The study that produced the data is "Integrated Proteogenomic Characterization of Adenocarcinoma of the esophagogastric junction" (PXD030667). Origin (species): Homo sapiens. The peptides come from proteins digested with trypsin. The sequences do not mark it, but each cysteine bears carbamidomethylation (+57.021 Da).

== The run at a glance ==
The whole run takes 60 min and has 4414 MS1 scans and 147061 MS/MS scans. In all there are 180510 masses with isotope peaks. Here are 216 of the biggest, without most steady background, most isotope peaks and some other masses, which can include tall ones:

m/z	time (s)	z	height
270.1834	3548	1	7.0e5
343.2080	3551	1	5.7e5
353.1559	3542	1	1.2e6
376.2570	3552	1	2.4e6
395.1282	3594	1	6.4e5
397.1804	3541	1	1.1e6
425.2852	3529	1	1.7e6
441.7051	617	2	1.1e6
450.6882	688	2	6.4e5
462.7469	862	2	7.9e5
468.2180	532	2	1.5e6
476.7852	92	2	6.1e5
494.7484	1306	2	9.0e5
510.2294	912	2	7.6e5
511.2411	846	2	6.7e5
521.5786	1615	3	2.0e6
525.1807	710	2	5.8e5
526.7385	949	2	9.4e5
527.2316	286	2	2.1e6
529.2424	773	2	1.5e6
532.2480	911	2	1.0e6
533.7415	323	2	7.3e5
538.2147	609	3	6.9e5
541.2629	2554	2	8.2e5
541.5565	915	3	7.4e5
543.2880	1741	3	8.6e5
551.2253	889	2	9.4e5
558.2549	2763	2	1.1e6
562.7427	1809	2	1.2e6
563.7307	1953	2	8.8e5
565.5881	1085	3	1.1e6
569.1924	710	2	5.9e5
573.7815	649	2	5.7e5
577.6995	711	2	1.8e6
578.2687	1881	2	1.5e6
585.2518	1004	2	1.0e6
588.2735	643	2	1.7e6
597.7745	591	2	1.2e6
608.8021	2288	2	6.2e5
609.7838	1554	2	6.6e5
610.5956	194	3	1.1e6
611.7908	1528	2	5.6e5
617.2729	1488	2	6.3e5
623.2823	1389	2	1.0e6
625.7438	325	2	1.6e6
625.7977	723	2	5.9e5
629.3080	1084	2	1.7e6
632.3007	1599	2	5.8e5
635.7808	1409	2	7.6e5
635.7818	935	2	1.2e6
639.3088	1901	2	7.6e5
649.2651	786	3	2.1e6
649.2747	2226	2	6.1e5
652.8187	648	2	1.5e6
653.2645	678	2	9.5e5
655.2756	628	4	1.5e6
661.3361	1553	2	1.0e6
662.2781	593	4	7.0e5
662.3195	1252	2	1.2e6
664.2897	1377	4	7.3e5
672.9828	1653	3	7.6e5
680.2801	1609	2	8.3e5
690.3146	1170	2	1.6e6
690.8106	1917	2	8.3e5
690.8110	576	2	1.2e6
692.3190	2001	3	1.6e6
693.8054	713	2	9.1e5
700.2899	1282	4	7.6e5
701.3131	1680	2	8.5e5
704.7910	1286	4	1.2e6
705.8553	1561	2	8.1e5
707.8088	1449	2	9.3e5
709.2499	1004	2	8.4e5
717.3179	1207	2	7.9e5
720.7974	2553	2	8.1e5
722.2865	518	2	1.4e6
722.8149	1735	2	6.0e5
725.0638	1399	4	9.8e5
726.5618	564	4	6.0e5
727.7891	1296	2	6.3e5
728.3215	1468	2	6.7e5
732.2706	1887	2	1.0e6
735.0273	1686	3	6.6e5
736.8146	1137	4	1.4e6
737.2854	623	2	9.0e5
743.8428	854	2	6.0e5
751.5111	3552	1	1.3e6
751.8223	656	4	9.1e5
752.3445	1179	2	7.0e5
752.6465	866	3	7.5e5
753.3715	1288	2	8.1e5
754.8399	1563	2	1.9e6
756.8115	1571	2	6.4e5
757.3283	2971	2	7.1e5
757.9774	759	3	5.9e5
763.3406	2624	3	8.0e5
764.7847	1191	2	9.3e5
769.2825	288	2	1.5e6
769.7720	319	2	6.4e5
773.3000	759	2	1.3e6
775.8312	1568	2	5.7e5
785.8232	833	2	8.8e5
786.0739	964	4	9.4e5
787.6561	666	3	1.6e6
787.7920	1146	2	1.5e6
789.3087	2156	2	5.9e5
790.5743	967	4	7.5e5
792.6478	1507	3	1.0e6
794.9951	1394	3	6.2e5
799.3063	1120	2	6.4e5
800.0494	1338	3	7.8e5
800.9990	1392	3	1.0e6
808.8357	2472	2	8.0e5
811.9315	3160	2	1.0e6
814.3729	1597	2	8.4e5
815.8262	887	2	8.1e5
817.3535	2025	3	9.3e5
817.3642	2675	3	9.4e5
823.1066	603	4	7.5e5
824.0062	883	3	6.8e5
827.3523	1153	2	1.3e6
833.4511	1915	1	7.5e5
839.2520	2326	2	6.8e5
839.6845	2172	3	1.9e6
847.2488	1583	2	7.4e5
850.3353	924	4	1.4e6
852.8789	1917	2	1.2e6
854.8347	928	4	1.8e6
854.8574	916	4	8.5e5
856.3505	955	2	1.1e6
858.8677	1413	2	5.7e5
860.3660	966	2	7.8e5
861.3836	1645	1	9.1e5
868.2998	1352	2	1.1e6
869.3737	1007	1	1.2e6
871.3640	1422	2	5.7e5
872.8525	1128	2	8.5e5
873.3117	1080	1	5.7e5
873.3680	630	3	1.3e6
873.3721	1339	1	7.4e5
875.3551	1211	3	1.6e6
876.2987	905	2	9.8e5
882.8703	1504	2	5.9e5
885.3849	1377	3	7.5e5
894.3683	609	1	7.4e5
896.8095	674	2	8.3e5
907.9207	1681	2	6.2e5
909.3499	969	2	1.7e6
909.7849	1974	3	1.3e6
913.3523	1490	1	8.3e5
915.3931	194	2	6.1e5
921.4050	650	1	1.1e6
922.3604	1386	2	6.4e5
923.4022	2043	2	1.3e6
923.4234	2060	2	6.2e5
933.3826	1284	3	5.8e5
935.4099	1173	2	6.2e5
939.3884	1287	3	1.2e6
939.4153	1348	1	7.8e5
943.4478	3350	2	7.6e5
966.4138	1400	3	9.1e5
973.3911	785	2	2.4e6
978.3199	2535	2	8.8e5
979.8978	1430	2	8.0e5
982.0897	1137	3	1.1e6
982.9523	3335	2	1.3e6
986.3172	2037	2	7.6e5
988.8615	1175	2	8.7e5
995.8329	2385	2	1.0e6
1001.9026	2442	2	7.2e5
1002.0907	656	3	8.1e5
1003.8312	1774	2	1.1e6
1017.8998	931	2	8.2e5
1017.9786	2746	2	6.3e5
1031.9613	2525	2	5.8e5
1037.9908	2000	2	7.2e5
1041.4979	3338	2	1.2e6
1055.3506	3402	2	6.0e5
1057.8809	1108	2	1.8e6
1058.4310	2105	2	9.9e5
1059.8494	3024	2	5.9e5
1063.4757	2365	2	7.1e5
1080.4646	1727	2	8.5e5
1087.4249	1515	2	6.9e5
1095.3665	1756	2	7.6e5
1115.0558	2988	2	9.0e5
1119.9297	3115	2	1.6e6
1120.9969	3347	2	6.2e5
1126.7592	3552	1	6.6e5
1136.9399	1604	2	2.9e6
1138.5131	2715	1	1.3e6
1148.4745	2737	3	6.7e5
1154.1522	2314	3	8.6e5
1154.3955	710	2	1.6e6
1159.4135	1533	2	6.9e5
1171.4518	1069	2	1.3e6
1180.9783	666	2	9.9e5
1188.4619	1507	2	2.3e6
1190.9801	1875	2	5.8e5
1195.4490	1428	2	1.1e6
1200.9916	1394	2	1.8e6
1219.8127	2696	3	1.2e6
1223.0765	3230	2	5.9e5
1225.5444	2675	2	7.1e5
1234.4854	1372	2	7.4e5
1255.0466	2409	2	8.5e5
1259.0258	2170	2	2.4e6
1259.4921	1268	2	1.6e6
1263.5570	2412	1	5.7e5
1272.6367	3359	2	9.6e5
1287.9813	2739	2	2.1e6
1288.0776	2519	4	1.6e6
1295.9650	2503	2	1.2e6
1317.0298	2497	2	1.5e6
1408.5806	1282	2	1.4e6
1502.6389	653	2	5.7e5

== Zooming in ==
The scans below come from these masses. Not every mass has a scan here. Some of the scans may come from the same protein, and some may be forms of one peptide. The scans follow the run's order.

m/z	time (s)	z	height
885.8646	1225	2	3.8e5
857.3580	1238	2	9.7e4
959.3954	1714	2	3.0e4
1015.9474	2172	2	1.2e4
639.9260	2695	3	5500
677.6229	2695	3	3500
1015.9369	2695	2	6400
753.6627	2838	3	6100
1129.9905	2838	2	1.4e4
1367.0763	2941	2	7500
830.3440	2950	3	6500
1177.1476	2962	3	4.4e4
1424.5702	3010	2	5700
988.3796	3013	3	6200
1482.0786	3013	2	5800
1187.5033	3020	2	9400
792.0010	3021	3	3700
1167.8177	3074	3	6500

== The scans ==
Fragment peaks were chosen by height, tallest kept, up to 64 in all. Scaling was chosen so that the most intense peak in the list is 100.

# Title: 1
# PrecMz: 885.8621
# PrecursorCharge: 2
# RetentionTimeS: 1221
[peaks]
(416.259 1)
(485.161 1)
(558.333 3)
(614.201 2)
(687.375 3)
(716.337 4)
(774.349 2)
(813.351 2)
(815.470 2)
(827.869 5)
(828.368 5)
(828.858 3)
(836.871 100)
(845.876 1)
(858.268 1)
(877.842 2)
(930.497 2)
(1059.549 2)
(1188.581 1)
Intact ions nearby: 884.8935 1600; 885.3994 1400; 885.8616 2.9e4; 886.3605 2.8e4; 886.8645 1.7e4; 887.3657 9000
First choice: GS[+79.9663]DNEEEDKEAAQLR (secure, 99%)
Protein: Elongation factor 1-delta (EEF1D, P29692)
Labelled peaks:
m/z 836.871: prec-H3PO4^2+
m/z 716.337: y12^2+
m/z 687.375: y6
m/z 558.333: y5
m/z 930.497: y8
m/z 815.470: y7
m/z 614.201: b6-H3PO4
m/z 416.259: y3
m/z 858.268: b8-H3PO4
m/z 1188.581: y10
m/z 485.161: b5-H3PO4

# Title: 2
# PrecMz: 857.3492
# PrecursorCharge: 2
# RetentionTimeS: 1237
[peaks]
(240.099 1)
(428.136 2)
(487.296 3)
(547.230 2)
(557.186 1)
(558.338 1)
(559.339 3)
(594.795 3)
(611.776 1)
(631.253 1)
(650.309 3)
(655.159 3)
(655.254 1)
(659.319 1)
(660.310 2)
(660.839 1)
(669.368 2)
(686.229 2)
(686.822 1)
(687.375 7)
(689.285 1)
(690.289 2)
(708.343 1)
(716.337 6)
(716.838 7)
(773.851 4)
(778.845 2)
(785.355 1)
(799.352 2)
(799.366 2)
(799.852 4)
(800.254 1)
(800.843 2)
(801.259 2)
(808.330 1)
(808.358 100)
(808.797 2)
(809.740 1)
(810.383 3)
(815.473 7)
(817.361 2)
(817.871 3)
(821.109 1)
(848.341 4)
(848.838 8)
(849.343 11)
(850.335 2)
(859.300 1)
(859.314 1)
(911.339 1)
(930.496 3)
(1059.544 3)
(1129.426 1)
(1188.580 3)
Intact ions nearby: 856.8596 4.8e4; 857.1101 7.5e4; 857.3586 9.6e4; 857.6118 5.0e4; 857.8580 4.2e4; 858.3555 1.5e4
Relative to scan 1, the neutral mass is about 57.03 Da lighter. Shared peaks include that scan's y5, y6, y7, y8, y10 and y12^2+.
First choice: S[+79.9663]DNEEEDKEAAQLR (secure, 99%)
Protein: Elongation factor 1-delta (EEF1D, P29692)
Labelled peaks:
m/z 808.358: prec-H3PO4^2+
m/z 849.343: prec-NH3^2+ isotope
m/z 848.838: prec-NH3^2+
m/z 716.838: y12^2+ isotope
m/z 687.375: y6
m/z 815.473: y7
m/z 716.337: y12^2+
m/z 848.341: prec-H2O^2+
m/z 773.851: y13^2+
m/z 1059.544: y9
m/z 930.496: y8
m/z 487.296: y4
m/z 655.159: b5
m/z 1188.580: y10
m/z 594.795: y10^2+
m/z 650.309: y11-H2O^2+
m/z 801.259: b7-H3PO4
m/z 669.368: y6-H2O
m/z 428.136: b4-H3PO4
m/z 686.229: b6-H3PO4
m/z 557.186: b5-H3PO4
m/z 659.319: y11^2+
m/z 558.338: y5
m/z 1129.426: b10-H3PO4

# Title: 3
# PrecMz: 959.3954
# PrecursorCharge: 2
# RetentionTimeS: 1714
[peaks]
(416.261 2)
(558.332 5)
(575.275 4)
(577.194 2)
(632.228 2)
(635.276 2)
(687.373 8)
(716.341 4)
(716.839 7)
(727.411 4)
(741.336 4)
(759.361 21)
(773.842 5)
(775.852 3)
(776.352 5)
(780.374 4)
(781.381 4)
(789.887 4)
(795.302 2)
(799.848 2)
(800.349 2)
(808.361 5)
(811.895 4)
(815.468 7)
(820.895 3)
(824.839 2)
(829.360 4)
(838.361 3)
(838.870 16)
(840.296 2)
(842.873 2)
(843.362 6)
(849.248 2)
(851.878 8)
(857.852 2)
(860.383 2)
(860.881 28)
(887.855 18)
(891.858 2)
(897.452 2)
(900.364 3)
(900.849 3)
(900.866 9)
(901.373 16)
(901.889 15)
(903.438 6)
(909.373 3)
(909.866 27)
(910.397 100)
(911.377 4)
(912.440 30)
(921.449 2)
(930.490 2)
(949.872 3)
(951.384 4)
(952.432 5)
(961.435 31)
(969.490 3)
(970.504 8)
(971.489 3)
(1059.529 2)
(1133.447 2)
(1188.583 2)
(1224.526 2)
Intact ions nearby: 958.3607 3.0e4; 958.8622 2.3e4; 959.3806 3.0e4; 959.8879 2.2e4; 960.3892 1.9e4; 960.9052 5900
Compared with scan 1, this peptide measures about 147.07 Da heavier. Recurring here: scan 1's y3, y5, y6, y7, y8, y10 and y12^2+.
First choice: FGS[+79.9663]DNEEEDKEAAQLR (secure, 99%)
Protein: Elongation factor 1-delta (EEF1D, P29692)
Labelled peaks:
m/z 910.397: prec-H3PO4^2+
m/z 687.373: y6
m/z 716.839: y12^2+ isotope
m/z 815.468: y7
m/z 558.332: y5
m/z 773.842: y13^2+
m/z 808.361: y14-H3PO4^2+
m/z 716.341: y12^2+
m/z 930.490: y8
m/z 1133.447: b10-H3PO4
m/z 632.228: b6-H3PO4
m/z 416.261: y3
m/z 1188.583: y10
m/z 1059.529: y9

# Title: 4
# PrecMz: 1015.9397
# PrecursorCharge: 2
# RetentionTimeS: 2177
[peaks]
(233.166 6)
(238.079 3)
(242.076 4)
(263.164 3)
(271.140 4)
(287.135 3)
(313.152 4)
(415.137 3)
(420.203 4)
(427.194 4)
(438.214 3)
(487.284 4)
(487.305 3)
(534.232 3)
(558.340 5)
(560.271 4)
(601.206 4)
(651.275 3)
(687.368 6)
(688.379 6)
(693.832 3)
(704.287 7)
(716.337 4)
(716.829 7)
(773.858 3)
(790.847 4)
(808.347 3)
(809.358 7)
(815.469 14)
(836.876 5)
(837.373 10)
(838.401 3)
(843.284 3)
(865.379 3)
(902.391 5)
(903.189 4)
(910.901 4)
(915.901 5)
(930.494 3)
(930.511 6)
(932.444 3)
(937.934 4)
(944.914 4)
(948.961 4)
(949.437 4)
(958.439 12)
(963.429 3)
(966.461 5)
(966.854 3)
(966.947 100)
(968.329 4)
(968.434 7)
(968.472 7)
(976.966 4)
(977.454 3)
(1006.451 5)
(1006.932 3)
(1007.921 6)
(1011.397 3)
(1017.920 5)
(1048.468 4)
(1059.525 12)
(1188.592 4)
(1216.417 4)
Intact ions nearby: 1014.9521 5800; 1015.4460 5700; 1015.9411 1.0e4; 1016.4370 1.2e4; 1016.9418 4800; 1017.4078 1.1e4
Against scan 3, the neutral mass is about 113.09 Da heavier. The peaks in common include that scan's y5, y6, y7, y8, y9, y10, y12^2+ and y13^2+.
First choice: LFGS[+79.9663]DNEEEDKEAAQLR (secure, 99%)
Protein: Elongation factor 1-delta (EEF1D, P29692)
Labelled peaks:
m/z 966.947: prec-H3PO4^2+
m/z 815.469: y7
m/z 1059.525: y9
m/z 233.166: a2
m/z 687.368: y6
m/z 836.876: y15-H3PO4^2+
m/z 558.340: y5
m/z 1188.592: y10
m/z 716.337: y12^2+
m/z 1216.417: b10
m/z 271.140: internal AAQ
m/z 773.858: y13^2+
m/z 930.494: y8
m/z 843.284: b7
m/z 808.347: y14-H3PO4^2+
m/z 487.305: y4
m/z 1006.932: prec-H2O^2+

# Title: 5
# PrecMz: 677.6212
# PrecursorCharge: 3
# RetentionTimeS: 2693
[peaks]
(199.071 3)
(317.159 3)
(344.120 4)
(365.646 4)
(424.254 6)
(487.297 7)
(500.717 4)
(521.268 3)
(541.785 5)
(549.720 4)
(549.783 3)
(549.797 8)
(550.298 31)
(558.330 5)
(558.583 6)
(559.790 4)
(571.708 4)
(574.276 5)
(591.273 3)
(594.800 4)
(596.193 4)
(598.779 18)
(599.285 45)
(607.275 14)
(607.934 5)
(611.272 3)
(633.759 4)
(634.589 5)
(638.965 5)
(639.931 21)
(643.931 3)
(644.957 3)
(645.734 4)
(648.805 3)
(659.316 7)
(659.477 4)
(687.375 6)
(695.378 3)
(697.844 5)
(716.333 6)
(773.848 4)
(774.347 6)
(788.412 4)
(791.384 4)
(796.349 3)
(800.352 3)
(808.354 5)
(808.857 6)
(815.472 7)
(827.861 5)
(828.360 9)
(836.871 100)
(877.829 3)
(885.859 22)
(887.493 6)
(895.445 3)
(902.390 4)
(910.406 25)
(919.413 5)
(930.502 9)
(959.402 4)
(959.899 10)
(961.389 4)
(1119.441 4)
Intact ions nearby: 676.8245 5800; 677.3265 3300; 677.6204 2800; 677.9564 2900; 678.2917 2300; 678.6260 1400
The same neutral mass as scan 4, in a different charge state, but 9 min later. Shared peaks include scan 4's y4, y5, y6, y7, y8, y12^2+ and y13^2+.
First choice: LFGS[+79.9663]DNEEEDKEAAQLR (secure, 99%)
Protein: Elongation factor 1-delta (EEF1D, P29692)
Labelled peaks:
m/z 836.871: y15-H3PO4^2+
m/z 910.406: y16-H3PO4^2+
m/z 885.859: y15^2+
m/z 639.931: y16^3+
m/z 930.502: y8
m/z 659.316: y11^2+
m/z 815.472: y7
m/z 487.297: y4
m/z 808.857: y14-H3PO4^2+ isotope
m/z 687.375: y6
m/z 716.333: y12^2+
m/z 774.347: y13^2+ isotope
m/z 558.330: y5
m/z 808.354: y14-H3PO4^2+
m/z 773.848: y13^2+
m/z 959.402: y16^2+
m/z 594.800: y10^2+
m/z 521.268: y9-H2O^2+
m/z 644.957: prec-H3PO4^3+

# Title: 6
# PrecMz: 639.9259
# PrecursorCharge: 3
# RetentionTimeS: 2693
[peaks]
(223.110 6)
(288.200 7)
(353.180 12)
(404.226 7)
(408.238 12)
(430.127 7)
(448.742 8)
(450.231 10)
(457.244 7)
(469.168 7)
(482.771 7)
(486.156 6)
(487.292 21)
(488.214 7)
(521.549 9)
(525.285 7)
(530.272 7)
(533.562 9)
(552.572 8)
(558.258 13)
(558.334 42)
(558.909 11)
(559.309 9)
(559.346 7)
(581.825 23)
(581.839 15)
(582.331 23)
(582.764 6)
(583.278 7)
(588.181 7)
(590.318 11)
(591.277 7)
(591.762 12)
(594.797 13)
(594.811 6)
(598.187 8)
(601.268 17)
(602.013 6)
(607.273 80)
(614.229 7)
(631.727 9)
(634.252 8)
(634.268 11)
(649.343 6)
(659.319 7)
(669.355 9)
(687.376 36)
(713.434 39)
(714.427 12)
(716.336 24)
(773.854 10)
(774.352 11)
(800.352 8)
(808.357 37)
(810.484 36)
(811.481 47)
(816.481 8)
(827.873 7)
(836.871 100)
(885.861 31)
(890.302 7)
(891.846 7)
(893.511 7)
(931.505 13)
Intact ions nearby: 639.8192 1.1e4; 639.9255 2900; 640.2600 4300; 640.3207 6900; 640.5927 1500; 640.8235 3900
Same neutral mass as scan 3, in a different charge state, but 16 min later. Shared peaks include scan 3's y5, y6, y12^2+ and y13^2+.
First choice: FGS[+79.9663]DNEEEDKEAAQLR (secure, 99%)
Protein: Elongation factor 1-delta (EEF1D, P29692)
Labelled peaks:
m/z 836.871: y15-H3PO4^2+
m/z 607.273: prec-H3PO4^3+
m/z 558.334: y5
m/z 808.357: y14-H3PO4^2+
m/z 687.376: y6
m/z 885.861: y15^2+
m/z 716.336: y12^2+
m/z 487.292: y4
m/z 594.797: y10^2+
m/z 408.238: y7^2+
m/z 774.352: y13^2+ isotope
m/z 773.854: y13^2+
m/z 634.252: prec-NH3^3+
m/z 457.244: y8-NH3^2+
m/z 530.272: y9^2+
m/z 890.302: b8-H3PO4
m/z 288.200: y2
m/z 659.319: y11^2+

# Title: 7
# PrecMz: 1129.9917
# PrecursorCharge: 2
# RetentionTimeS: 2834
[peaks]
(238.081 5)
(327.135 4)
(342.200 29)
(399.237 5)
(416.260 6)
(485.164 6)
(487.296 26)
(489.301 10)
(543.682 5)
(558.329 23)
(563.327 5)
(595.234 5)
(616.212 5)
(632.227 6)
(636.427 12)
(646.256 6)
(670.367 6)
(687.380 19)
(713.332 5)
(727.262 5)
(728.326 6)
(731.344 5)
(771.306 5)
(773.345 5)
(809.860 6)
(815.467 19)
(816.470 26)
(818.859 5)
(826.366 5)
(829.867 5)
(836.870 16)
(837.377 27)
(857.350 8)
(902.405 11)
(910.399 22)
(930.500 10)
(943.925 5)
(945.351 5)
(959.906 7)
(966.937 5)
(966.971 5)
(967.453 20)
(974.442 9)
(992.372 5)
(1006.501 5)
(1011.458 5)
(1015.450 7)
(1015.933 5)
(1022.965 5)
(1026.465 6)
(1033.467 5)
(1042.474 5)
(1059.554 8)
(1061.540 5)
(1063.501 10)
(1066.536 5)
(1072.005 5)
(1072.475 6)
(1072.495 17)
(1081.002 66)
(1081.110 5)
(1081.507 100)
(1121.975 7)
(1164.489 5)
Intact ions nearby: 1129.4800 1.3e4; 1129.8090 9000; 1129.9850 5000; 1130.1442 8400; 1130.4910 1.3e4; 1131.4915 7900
Against scan 4, the neutral mass is about 228.10 Da heavier. Shared peaks include that scan's y4, y5, y6, y7 and y8.
First choice: IDLFGS[+79.9663]DNEEEDKEAAQLR (secure, 99%)
Protein: Elongation factor 1-delta (EEF1D, P29692)
Labelled peaks:
m/z 1081.507: prec-H3PO4^2+ isotope
m/z 1081.002: prec-H3PO4^2+
m/z 342.200: b3
m/z 837.377: y15-H3PO4^2+ isotope
m/z 487.296: y4
m/z 558.329: y5
m/z 910.399: y16-H3PO4^2+
m/z 815.467: y7
m/z 687.380: y6
m/z 836.870: y15-H3PO4^2+
m/z 930.500: y8
m/z 1059.554: y9
m/z 857.350: y14^2+
m/z 416.260: y3
m/z 1015.933: y17^2+
m/z 399.237: y3-NH3
m/z 966.937: y17-H3PO4^2+

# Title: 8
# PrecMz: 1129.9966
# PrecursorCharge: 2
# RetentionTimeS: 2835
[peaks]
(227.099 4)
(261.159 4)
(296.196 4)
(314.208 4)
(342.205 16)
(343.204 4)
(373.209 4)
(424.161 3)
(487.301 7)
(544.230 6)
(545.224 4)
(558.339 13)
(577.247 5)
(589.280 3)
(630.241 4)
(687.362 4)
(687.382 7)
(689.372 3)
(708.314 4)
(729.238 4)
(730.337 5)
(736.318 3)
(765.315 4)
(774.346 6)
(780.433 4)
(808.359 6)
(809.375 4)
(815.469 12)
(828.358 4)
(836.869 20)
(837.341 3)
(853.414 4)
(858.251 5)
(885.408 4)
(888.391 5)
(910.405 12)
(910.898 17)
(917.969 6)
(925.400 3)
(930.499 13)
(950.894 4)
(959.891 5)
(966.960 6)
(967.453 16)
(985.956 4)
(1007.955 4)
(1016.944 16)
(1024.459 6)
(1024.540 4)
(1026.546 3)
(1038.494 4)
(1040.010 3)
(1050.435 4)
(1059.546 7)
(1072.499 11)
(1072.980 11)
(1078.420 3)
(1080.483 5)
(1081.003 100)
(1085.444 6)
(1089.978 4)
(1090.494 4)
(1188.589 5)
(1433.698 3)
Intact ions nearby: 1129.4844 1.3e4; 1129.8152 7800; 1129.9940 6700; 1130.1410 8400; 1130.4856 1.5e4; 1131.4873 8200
Same precursor as scan 7 and at about the same time. The peaks in common include scan 7's b3, y4, y5, y6, y7, y8 and y9.
First choice: IDLFGS[+79.9663]DNEEEDKEAAQLR (secure, 99%)
Protein: Elongation factor 1-delta (EEF1D, P29692)
Labelled peaks:
m/z 1081.003: prec-H3PO4^2+
m/z 836.869: y15-H3PO4^2+
m/z 342.205: b3
m/z 558.339: y5
m/z 930.499: y8
m/z 910.405: y16-H3PO4^2+
m/z 815.469: y7
m/z 487.301: y4
m/z 687.382: y6
m/z 1059.546: y9
m/z 966.960: y17-H3PO4^2+
m/z 1024.459: y18-H3PO4^2+
m/z 808.359: y14-H3PO4^2+
m/z 1188.589: y10
m/z 730.337: b7-H3PO4
m/z 314.208: a3
m/z 950.894: y16-NH3^2+
m/z 261.159: internal LF

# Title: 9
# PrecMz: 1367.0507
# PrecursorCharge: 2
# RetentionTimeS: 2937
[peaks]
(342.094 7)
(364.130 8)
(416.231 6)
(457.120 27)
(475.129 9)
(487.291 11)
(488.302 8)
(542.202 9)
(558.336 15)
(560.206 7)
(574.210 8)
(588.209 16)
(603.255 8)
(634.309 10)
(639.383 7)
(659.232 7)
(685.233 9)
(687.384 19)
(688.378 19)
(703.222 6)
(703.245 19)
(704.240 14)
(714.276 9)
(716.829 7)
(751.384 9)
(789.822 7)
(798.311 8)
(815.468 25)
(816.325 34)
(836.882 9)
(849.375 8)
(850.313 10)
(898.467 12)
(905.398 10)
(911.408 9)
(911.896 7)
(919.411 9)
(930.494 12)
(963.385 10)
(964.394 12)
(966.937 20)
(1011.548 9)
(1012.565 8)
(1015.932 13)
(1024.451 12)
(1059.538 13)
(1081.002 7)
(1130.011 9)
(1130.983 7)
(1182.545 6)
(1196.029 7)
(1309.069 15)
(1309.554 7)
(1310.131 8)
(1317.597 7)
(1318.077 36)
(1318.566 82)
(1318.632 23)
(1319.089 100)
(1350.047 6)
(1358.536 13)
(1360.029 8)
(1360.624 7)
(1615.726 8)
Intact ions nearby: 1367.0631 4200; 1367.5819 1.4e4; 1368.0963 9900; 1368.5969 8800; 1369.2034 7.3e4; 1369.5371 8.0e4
Relative to scan 8, this peptide measures about 474.11 Da heavier. The peaks in common include scan 8's y4, y5, y6, y7, y8 and y9. Moved by the same mass: scan 8's b3 to 816.325 (b7 here).
First choice: EDDDIDLFGS[+79.9663]DNEEEDKEAAQLR (secure, 99%)
Protein: Elongation factor 1-delta (EEF1D, P29692)
Labelled peaks:
m/z 1318.077: prec-H3PO4^2+
m/z 816.325: b7
m/z 457.120: b4-H2O
m/z 815.468: y7
m/z 966.937: y17-H3PO4^2+
m/z 687.384: y6
m/z 703.245: b6
m/z 588.209: b5
m/z 558.336: y5
m/z 1059.538: y9
m/z 1015.932: y17^2+
m/z 1358.536: prec-NH3^2+
m/z 930.494: y8
m/z 964.394: b8 isotope
m/z 1024.451: y18-H3PO4^2+
m/z 487.291: y4
m/z 963.385: b8
m/z 475.129: b4
m/z 1130.011: y19^2+
m/z 685.233: b6-H2O
m/z 836.882: y15-H3PO4^2+
m/z 798.311: b7-H2O
m/z 1615.726: y14-H3PO4
m/z 1081.002: y19-H3PO4^2+
m/z 342.094: b3-H2O
m/z 1196.029: y21-H3PO4^2+

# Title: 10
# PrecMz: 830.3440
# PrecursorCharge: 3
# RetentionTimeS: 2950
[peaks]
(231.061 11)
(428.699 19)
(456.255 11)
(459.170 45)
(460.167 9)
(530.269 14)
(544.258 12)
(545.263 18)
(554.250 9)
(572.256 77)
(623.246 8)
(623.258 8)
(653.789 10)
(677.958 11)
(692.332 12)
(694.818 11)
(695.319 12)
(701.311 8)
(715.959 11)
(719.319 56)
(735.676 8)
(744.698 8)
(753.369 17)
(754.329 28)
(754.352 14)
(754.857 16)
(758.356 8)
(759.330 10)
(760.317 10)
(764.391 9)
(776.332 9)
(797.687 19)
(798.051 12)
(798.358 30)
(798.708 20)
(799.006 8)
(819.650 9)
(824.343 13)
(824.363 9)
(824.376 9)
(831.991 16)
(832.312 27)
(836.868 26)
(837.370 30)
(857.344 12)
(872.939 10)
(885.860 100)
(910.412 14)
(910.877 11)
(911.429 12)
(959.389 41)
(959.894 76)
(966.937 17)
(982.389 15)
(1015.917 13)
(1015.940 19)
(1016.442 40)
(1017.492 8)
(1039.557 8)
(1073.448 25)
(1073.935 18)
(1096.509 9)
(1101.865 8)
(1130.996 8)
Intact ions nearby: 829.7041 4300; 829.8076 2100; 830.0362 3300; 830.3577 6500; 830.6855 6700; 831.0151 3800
Compared with scan 9, this peptide measures about 244.08 Da lighter. Recurring here: scan 9's y17^2+. Moved by the same mass: scan 9's b6 to 459.170 (b4 here), b7 to 572.256 (b5 here), b8 to 719.319 (b6 here).
First choice: DDIDLFGS[+79.9663]DNEEEDKEAAQLR (probable, 90%)
Protein: Elongation factor 1-delta (EEF1D, P29692)
Labelled peaks:
m/z 885.860: y15^2+
m/z 572.256: b5
m/z 959.894: y16^2+ isotope
m/z 719.319: b6
m/z 459.170: b4
m/z 959.389: y16^2+
m/z 1016.442: y17^2+ isotope
m/z 837.370: y15-H3PO4^2+ isotope
m/z 836.868: y15-H3PO4^2+
m/z 1073.448: y18^2+
m/z 797.687: prec-H3PO4^3+
m/z 1015.940: y17^2+
m/z 966.937: y17-H3PO4^2+
m/z 530.269: y9^2+
m/z 910.412: y16-H3PO4^2+
m/z 824.343: prec-H2O^3+
m/z 544.258: a5
m/z 857.344: y14^2+
m/z 231.061: b2
m/z 554.250: b5-H2O
m/z 776.332: b7
m/z 701.311: b6-H2O

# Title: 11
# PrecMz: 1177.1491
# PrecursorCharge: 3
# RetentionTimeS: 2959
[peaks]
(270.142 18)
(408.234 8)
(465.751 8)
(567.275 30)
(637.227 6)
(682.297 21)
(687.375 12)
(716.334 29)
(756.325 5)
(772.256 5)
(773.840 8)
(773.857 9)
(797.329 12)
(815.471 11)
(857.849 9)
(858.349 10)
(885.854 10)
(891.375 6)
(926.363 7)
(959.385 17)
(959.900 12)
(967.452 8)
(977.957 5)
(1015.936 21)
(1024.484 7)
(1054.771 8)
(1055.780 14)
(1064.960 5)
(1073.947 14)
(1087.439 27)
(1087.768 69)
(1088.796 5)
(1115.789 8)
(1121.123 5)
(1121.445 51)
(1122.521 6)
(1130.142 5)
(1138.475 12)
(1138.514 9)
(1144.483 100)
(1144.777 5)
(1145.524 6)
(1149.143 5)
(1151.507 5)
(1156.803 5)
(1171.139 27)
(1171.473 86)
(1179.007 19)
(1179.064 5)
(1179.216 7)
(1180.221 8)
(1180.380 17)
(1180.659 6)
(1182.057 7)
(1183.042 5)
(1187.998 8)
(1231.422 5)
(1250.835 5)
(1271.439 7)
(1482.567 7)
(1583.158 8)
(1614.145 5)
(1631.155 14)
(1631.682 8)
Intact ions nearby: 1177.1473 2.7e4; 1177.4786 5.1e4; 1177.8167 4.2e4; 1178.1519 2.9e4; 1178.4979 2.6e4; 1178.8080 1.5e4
Compared with scan 9, the neutral mass is about 796.34 Da heavier. The peaks in common include scan 9's y6, y7 and y17^2+.
First choice: PATPAEDDEDDDIDLFGS[+79.9663]DNEEEDKEAAQLR (secure, 99%)
Protein: Elongation factor 1-delta (EEF1D, P29692)
Labelled peaks:
m/z 1144.483: prec-H3PO4^3+
m/z 1171.473: prec-NH3^3+
m/z 567.275: b6
m/z 716.334: y12^2+
m/z 1171.139: prec-H2O^3+
m/z 1015.936: y17^2+
m/z 682.297: b7
m/z 1179.007: y20-NH3^2+
m/z 270.142: b3
m/z 959.385: y16^2+
m/z 687.375: y6
m/z 797.329: b8
m/z 815.471: y7
m/z 885.854: y15^2+
m/z 773.857: y13^2+
m/z 1138.514: y20-H3PO4^2+
m/z 465.751: y8^2+
m/z 408.234: y7^2+
m/z 926.363: b9
m/z 1271.439: b12

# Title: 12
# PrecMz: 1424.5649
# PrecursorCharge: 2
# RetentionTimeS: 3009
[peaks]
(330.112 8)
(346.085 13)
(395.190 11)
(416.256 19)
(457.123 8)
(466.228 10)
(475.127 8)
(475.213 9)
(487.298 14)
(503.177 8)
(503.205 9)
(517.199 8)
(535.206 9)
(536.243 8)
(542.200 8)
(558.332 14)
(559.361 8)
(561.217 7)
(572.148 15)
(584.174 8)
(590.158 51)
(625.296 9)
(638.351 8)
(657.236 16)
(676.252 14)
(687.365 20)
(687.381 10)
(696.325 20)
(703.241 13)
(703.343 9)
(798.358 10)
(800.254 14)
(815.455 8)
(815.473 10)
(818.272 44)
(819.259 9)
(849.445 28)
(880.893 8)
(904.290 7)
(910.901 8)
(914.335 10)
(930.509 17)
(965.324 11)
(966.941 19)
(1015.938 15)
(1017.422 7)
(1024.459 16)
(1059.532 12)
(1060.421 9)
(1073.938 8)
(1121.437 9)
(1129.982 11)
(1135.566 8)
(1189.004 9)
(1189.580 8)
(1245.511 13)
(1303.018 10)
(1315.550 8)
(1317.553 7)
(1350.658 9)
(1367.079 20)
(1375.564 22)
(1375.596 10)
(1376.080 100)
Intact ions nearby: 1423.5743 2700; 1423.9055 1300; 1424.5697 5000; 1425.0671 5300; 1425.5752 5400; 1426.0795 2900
Relative to scan 9, this peptide measures about 115.03 Da heavier. The peaks in common include that scan's y4, y5, y6, y7, y8, y9 and y17^2+. Shifted by that mass: that scan's b4 to 590.158 (b5 here), b5 to 703.241 (b6 here), b6 to 818.272 (b7 here).
First choice: DEDDDIDLFGS[+79.9663]DNEEEDKEAAQLR (secure, 99%)
Protein: Elongation factor 1-delta (EEF1D, P29692)
Labelled peaks:
m/z 590.158: b5
m/z 818.272: b7
m/z 1367.079: y23^2+
m/z 416.256: y3
m/z 966.941: y17-H3PO4^2+
m/z 930.509: y8
m/z 1024.459: y18-H3PO4^2+
m/z 1015.938: y17^2+
m/z 572.148: b5-H2O
m/z 487.298: y4
m/z 558.332: y5
m/z 800.254: b7-H2O
m/z 703.241: b6
m/z 1059.532: y9
m/z 1129.982: y19^2+
m/z 687.381: y6
m/z 1375.596: prec-H3PO4^2+
m/z 815.473: y7
m/z 1060.421: b9-H2O
m/z 457.123: b4-H2O
m/z 475.127: b4

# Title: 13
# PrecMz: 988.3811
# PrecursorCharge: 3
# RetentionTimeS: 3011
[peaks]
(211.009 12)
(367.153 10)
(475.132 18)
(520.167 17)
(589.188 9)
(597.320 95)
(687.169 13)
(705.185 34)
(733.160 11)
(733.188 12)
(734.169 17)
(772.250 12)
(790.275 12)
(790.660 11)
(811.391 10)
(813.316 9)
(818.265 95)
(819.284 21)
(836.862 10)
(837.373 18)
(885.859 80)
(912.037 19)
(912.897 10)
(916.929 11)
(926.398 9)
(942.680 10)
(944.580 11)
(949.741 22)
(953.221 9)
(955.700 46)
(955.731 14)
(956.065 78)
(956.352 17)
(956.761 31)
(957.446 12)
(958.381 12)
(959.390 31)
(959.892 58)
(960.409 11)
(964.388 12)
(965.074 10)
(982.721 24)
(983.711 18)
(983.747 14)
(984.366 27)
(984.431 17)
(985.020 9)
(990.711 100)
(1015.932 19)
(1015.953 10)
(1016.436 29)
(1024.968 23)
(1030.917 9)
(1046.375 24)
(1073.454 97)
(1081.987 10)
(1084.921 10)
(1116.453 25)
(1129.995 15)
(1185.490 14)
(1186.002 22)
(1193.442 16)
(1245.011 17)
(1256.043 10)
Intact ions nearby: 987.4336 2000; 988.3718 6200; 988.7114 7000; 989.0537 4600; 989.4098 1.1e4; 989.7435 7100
Against scan 12, the neutral mass is about 115.01 Da heavier. Shared peaks include scan 12's y17^2+ and y19^2+. Moved by the same mass: scan 12's b6 to 818.265 (b7 here).
First choice: DDEDDDIDLFGS[+79.9663]DNEEEDKEAAQLR (favoured, 80%)
Protein: Elongation factor 1-delta (EEF1D, P29692), if the peptide is right
Labelled peaks:
m/z 1073.454: y18^2+
m/z 818.265: b7
m/z 885.859: y15^2+
m/z 959.892: y16^2+ isotope
m/z 705.185: b6
m/z 959.390: y16^2+
m/z 1016.436: y17^2+ isotope
m/z 982.721: prec-NH3^3+
m/z 1046.375: b9
m/z 1015.932: y17^2+
m/z 475.132: b4
m/z 1245.011: y21^2+
m/z 1193.442: b10
m/z 1129.995: y19^2+
m/z 955.731: prec-H3PO4^3+
m/z 687.169: b6-H2O
m/z 790.275: a7
m/z 836.862: y15-H3PO4^2+

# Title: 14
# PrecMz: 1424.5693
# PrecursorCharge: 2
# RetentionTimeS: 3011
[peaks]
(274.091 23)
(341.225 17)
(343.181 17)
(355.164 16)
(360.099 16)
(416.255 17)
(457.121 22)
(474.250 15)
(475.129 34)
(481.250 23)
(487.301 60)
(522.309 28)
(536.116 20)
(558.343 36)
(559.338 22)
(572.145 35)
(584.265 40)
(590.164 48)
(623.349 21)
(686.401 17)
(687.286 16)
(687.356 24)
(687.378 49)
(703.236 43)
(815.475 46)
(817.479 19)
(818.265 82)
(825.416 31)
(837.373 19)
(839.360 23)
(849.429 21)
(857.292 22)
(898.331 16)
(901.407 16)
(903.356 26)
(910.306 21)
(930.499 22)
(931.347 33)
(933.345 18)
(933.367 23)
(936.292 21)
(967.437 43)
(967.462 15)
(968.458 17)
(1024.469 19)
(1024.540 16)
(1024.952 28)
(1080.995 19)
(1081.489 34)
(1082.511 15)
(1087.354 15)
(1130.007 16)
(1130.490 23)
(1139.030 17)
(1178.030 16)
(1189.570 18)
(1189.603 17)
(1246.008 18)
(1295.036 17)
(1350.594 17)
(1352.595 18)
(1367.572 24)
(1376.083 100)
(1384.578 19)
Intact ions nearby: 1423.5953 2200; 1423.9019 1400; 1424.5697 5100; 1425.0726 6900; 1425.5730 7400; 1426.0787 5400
The same precursor as scan 12 and at about the same time. Recurring here: that scan's b7, y3, y4, y5, y6, y7, y8 and y19^2+.
First choice: DEDDDIDLFGS[+79.9663]DNEEEDKEAAQLR (secure, 99%)
Protein: Elongation factor 1-delta (EEF1D, P29692)
Labelled peaks:
m/z 818.265: b7
m/z 487.301: y4
m/z 687.378: y6
m/z 590.164: b5
m/z 815.475: y7
m/z 703.236: b6
m/z 558.343: y5
m/z 572.145: b5-H2O
m/z 1081.489: y19-H3PO4^2+ isotope
m/z 475.129: b4
m/z 931.347: b8
m/z 903.356: a8
m/z 457.121: b4-H2O
m/z 930.499: y8
m/z 1080.995: y19-H3PO4^2+
m/z 1024.469: y18-H3PO4^2+
m/z 416.255: y3
m/z 360.099: b3
m/z 1130.007: y19^2+

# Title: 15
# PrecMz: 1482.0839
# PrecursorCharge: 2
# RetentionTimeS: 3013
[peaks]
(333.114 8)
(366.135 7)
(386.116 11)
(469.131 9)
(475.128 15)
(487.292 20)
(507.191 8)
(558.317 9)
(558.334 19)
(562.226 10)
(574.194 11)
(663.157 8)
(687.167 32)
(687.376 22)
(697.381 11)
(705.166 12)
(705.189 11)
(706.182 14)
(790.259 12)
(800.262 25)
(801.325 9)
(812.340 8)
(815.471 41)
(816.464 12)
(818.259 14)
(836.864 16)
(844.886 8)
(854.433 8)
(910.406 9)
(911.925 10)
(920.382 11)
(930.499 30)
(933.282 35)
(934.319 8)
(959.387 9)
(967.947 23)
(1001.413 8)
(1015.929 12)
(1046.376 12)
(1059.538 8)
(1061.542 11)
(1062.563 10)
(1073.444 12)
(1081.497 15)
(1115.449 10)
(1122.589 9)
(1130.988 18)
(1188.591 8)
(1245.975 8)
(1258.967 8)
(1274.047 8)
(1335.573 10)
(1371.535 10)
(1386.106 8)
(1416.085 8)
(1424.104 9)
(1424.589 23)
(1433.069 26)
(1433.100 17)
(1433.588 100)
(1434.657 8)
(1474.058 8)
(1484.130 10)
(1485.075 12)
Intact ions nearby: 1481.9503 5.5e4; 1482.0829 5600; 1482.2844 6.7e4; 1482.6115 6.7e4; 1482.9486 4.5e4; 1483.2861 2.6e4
Against scan 14, the neutral mass is about 115.03 Da heavier. Recurring here: scan 14's y4, y5, y6, y7 and y8. Moved by the same mass: scan 14's b3 to 475.128 (b4 here), b5 to 705.189 (b6 here), b6 to 818.259 (b7 here), b7 to 933.282 (b8 here), b8 to 1046.376 (b9 here).
First choice: DDEDDDIDLFGS[+79.9663]DNEEEDKEAAQLR (secure, 99%)
Protein: Elongation factor 1-delta (EEF1D, P29692)
Labelled peaks:
m/z 815.471: y7
m/z 933.282: b8
m/z 687.167: b6-H2O
m/z 930.499: y8
m/z 800.262: b7-H2O
m/z 1424.589: y24^2+
m/z 687.376: y6
m/z 487.292: y4
m/z 558.334: y5
m/z 1433.100: prec-H3PO4^2+
m/z 836.864: y15-H3PO4^2+
m/z 475.128: b4
m/z 818.259: b7
m/z 1046.376: b9
m/z 1073.444: y18^2+
m/z 1015.929: y17^2+
m/z 705.189: b6
m/z 910.406: y16-H3PO4^2+
m/z 959.387: y16^2+
m/z 1059.538: y9
m/z 1188.591: y10

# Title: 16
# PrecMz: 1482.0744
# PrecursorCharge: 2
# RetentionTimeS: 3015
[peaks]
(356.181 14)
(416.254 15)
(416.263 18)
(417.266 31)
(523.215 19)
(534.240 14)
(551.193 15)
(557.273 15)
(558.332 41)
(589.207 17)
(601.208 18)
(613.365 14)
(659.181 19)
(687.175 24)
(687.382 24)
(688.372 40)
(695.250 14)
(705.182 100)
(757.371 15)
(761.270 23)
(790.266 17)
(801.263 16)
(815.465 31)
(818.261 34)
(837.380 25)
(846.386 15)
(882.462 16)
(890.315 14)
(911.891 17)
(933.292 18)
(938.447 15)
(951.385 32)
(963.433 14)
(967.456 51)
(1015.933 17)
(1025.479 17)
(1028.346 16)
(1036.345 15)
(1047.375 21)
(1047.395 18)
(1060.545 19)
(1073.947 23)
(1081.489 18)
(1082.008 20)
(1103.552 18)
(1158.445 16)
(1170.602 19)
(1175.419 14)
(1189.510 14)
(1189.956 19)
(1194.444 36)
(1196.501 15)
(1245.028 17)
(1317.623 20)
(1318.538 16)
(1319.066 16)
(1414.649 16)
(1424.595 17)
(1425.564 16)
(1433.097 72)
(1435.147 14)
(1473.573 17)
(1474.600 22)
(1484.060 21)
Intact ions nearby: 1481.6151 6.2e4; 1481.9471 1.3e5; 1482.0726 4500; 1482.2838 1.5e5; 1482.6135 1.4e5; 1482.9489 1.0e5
The same precursor as scan 15 and at about the same time. Shared peaks include that scan's b6, b7, b8, y5, y6, y7, y17^2+ and y24^2+.
First choice: DDEDDDIDLFGS[+79.9663]DNEEEDKEAAQLR (probable, 90%)
Protein: Elongation factor 1-delta (EEF1D, P29692)
Labelled peaks:
m/z 705.182: b6
m/z 1433.097: prec-H3PO4^2+
m/z 558.332: y5
m/z 818.261: b7
m/z 815.465: y7
m/z 687.175: b6-H2O
m/z 687.382: y6
m/z 1317.623: y11
m/z 1189.956: b21-H3PO4^2+
m/z 416.263: y3
m/z 933.292: b8
m/z 1015.933: y17^2+
m/z 1424.595: y24^2+
m/z 1473.573: prec-NH3^2+
m/z 790.266: a7
m/z 1245.028: y21^2+
m/z 1414.649: y12-NH3
m/z 1175.419: b10-H2O

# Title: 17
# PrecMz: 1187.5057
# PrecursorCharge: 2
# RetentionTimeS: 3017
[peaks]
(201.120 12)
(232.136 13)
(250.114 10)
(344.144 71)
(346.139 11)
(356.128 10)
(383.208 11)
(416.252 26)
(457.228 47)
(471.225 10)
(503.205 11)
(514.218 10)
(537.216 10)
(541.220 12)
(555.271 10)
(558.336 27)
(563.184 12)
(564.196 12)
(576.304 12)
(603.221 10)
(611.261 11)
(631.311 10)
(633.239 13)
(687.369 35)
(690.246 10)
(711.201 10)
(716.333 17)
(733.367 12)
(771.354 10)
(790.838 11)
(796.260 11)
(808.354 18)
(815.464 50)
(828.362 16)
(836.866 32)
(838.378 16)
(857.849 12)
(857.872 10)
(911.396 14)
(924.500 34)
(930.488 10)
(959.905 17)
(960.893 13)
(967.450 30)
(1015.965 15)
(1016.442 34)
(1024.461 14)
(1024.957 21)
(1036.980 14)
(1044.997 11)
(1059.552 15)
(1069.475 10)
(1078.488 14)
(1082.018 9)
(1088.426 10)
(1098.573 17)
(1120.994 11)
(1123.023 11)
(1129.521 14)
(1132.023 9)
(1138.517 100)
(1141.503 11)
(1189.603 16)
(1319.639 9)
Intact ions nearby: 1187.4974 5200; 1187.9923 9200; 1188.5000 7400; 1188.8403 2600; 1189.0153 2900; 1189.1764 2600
Against scan 8, this peptide measures about 115.02 Da heavier. The peaks in common include scan 8's y5, y6, y7, y8 and y9. Moved by the same mass: that scan's b3 to 457.228 (b4 here).
First choice: DIDLFGS[+79.9663]DNEEEDKEAAQLR (secure, 99%)
Protein: Elongation factor 1-delta (EEF1D, P29692)
Labelled peaks:
m/z 1138.517: prec-H3PO4^2+
m/z 344.144: b3
m/z 815.464: y7
m/z 457.228: b4
m/z 687.369: y6
m/z 836.866: y15-H3PO4^2+
m/z 558.336: y5
m/z 416.252: y3
m/z 1024.957: y18-H3PO4^2+ isotope
m/z 808.354: y14-H3PO4^2+
m/z 716.333: y12^2+
m/z 1059.552: y9
m/z 1024.461: y18-H3PO4^2+
m/z 201.120: a2
m/z 1120.994: y19-H2O^2+
m/z 930.488: y8
m/z 1088.426: b10-H3PO4

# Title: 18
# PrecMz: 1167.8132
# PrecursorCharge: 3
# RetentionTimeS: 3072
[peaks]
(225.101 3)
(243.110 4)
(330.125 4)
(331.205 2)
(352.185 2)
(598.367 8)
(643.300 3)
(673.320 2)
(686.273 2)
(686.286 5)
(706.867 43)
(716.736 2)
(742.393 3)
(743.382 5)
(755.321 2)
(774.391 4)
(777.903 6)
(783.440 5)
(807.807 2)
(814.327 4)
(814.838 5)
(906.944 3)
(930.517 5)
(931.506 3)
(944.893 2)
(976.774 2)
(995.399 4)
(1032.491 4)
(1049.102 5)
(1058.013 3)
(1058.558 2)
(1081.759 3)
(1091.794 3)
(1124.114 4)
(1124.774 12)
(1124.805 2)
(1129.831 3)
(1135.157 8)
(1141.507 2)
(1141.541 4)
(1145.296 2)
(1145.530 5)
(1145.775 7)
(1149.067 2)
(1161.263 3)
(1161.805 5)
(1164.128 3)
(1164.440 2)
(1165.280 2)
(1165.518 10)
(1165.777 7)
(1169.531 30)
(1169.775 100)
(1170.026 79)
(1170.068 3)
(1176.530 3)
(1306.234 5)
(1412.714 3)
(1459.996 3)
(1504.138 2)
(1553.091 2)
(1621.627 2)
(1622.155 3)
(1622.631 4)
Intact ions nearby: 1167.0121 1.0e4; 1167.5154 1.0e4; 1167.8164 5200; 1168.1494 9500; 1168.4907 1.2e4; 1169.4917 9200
First choice: KPATPAEDDEDDDIDLFGS[+79.9663]DNEEEDKEAAQL (uncertain, 60%)
Protein: Elongation factor 1-delta (EEF1D, P29692), if the peptide is right
Labelled peaks:
m/z 1135.157: prec-H3PO4^3+
m/z 1161.805: prec-H2O^3+
m/z 814.327: b15^2+
m/z 774.391: y7
m/z 1032.491: y9
m/z 995.399: y17^2+
m/z 1621.627: b29^2+
m/z 807.807: y14^2+

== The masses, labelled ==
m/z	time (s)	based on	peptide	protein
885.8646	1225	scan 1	GS[+79.9663]DNEEEDKEAAQLR	EEF1D
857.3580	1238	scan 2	S[+79.9663]DNEEEDKEAAQLR	EEF1D
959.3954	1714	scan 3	FGS[+79.9663]DNEEEDKEAAQLR	EEF1D
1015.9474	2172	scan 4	LFGS[+79.9663]DNEEEDKEAAQLR	EEF1D
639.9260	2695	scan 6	FGS[+79.9663]DNEEEDKEAAQLR	EEF1D
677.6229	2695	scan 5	LFGS[+79.9663]DNEEEDKEAAQLR	EEF1D
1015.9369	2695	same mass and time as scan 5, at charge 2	LFGS[+79.9663]DNEEEDKEAAQLR	EEF1D
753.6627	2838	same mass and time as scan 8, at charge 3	IDLFGS[+79.9663]DNEEEDKEAAQLR	EEF1D
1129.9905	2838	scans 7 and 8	IDLFGS[+79.9663]DNEEEDKEAAQLR	EEF1D
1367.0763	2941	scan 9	EDDDIDLFGS[+79.9663]DNEEEDKEAAQLR	EEF1D
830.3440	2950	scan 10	DDIDLFGS[+79.9663]DNEEEDKEAAQLR	EEF1D
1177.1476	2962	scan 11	PATPAEDDEDDDIDLFGS[+79.9663]DNEEEDKEAAQLR	EEF1D
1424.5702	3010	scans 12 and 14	DEDDDIDLFGS[+79.9663]DNEEEDKEAAQLR	EEF1D
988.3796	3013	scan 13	DDEDDDIDLFGS[+79.9663]DNEEEDKEAAQLR (uncertain)	EEF1D, if the peptide is right
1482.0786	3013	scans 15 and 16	DDEDDDIDLFGS[+79.9663]DNEEEDKEAAQLR	EEF1D
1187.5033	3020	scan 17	DIDLFGS[+79.9663]DNEEEDKEAAQLR	EEF1D
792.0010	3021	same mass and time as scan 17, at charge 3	DIDLFGS[+79.9663]DNEEEDKEAAQLR	EEF1D
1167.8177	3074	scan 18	KPATPAEDDEDDDIDLFGS[+79.9663]DNEEEDKEAAQL (uncertain)	EEF1D, if the peptide is right

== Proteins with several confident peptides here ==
- Scans 1, 2, 3, 4, 5, 6, 7, 8, 9, 10, 11, 12, 14, 15, 16 and 17: 11 peptides of Elongation factor 1-delta (EEF1D, P29692). These scans cover residues 145-175 of its 281 residues. Scans 13 and 18 may belong here too.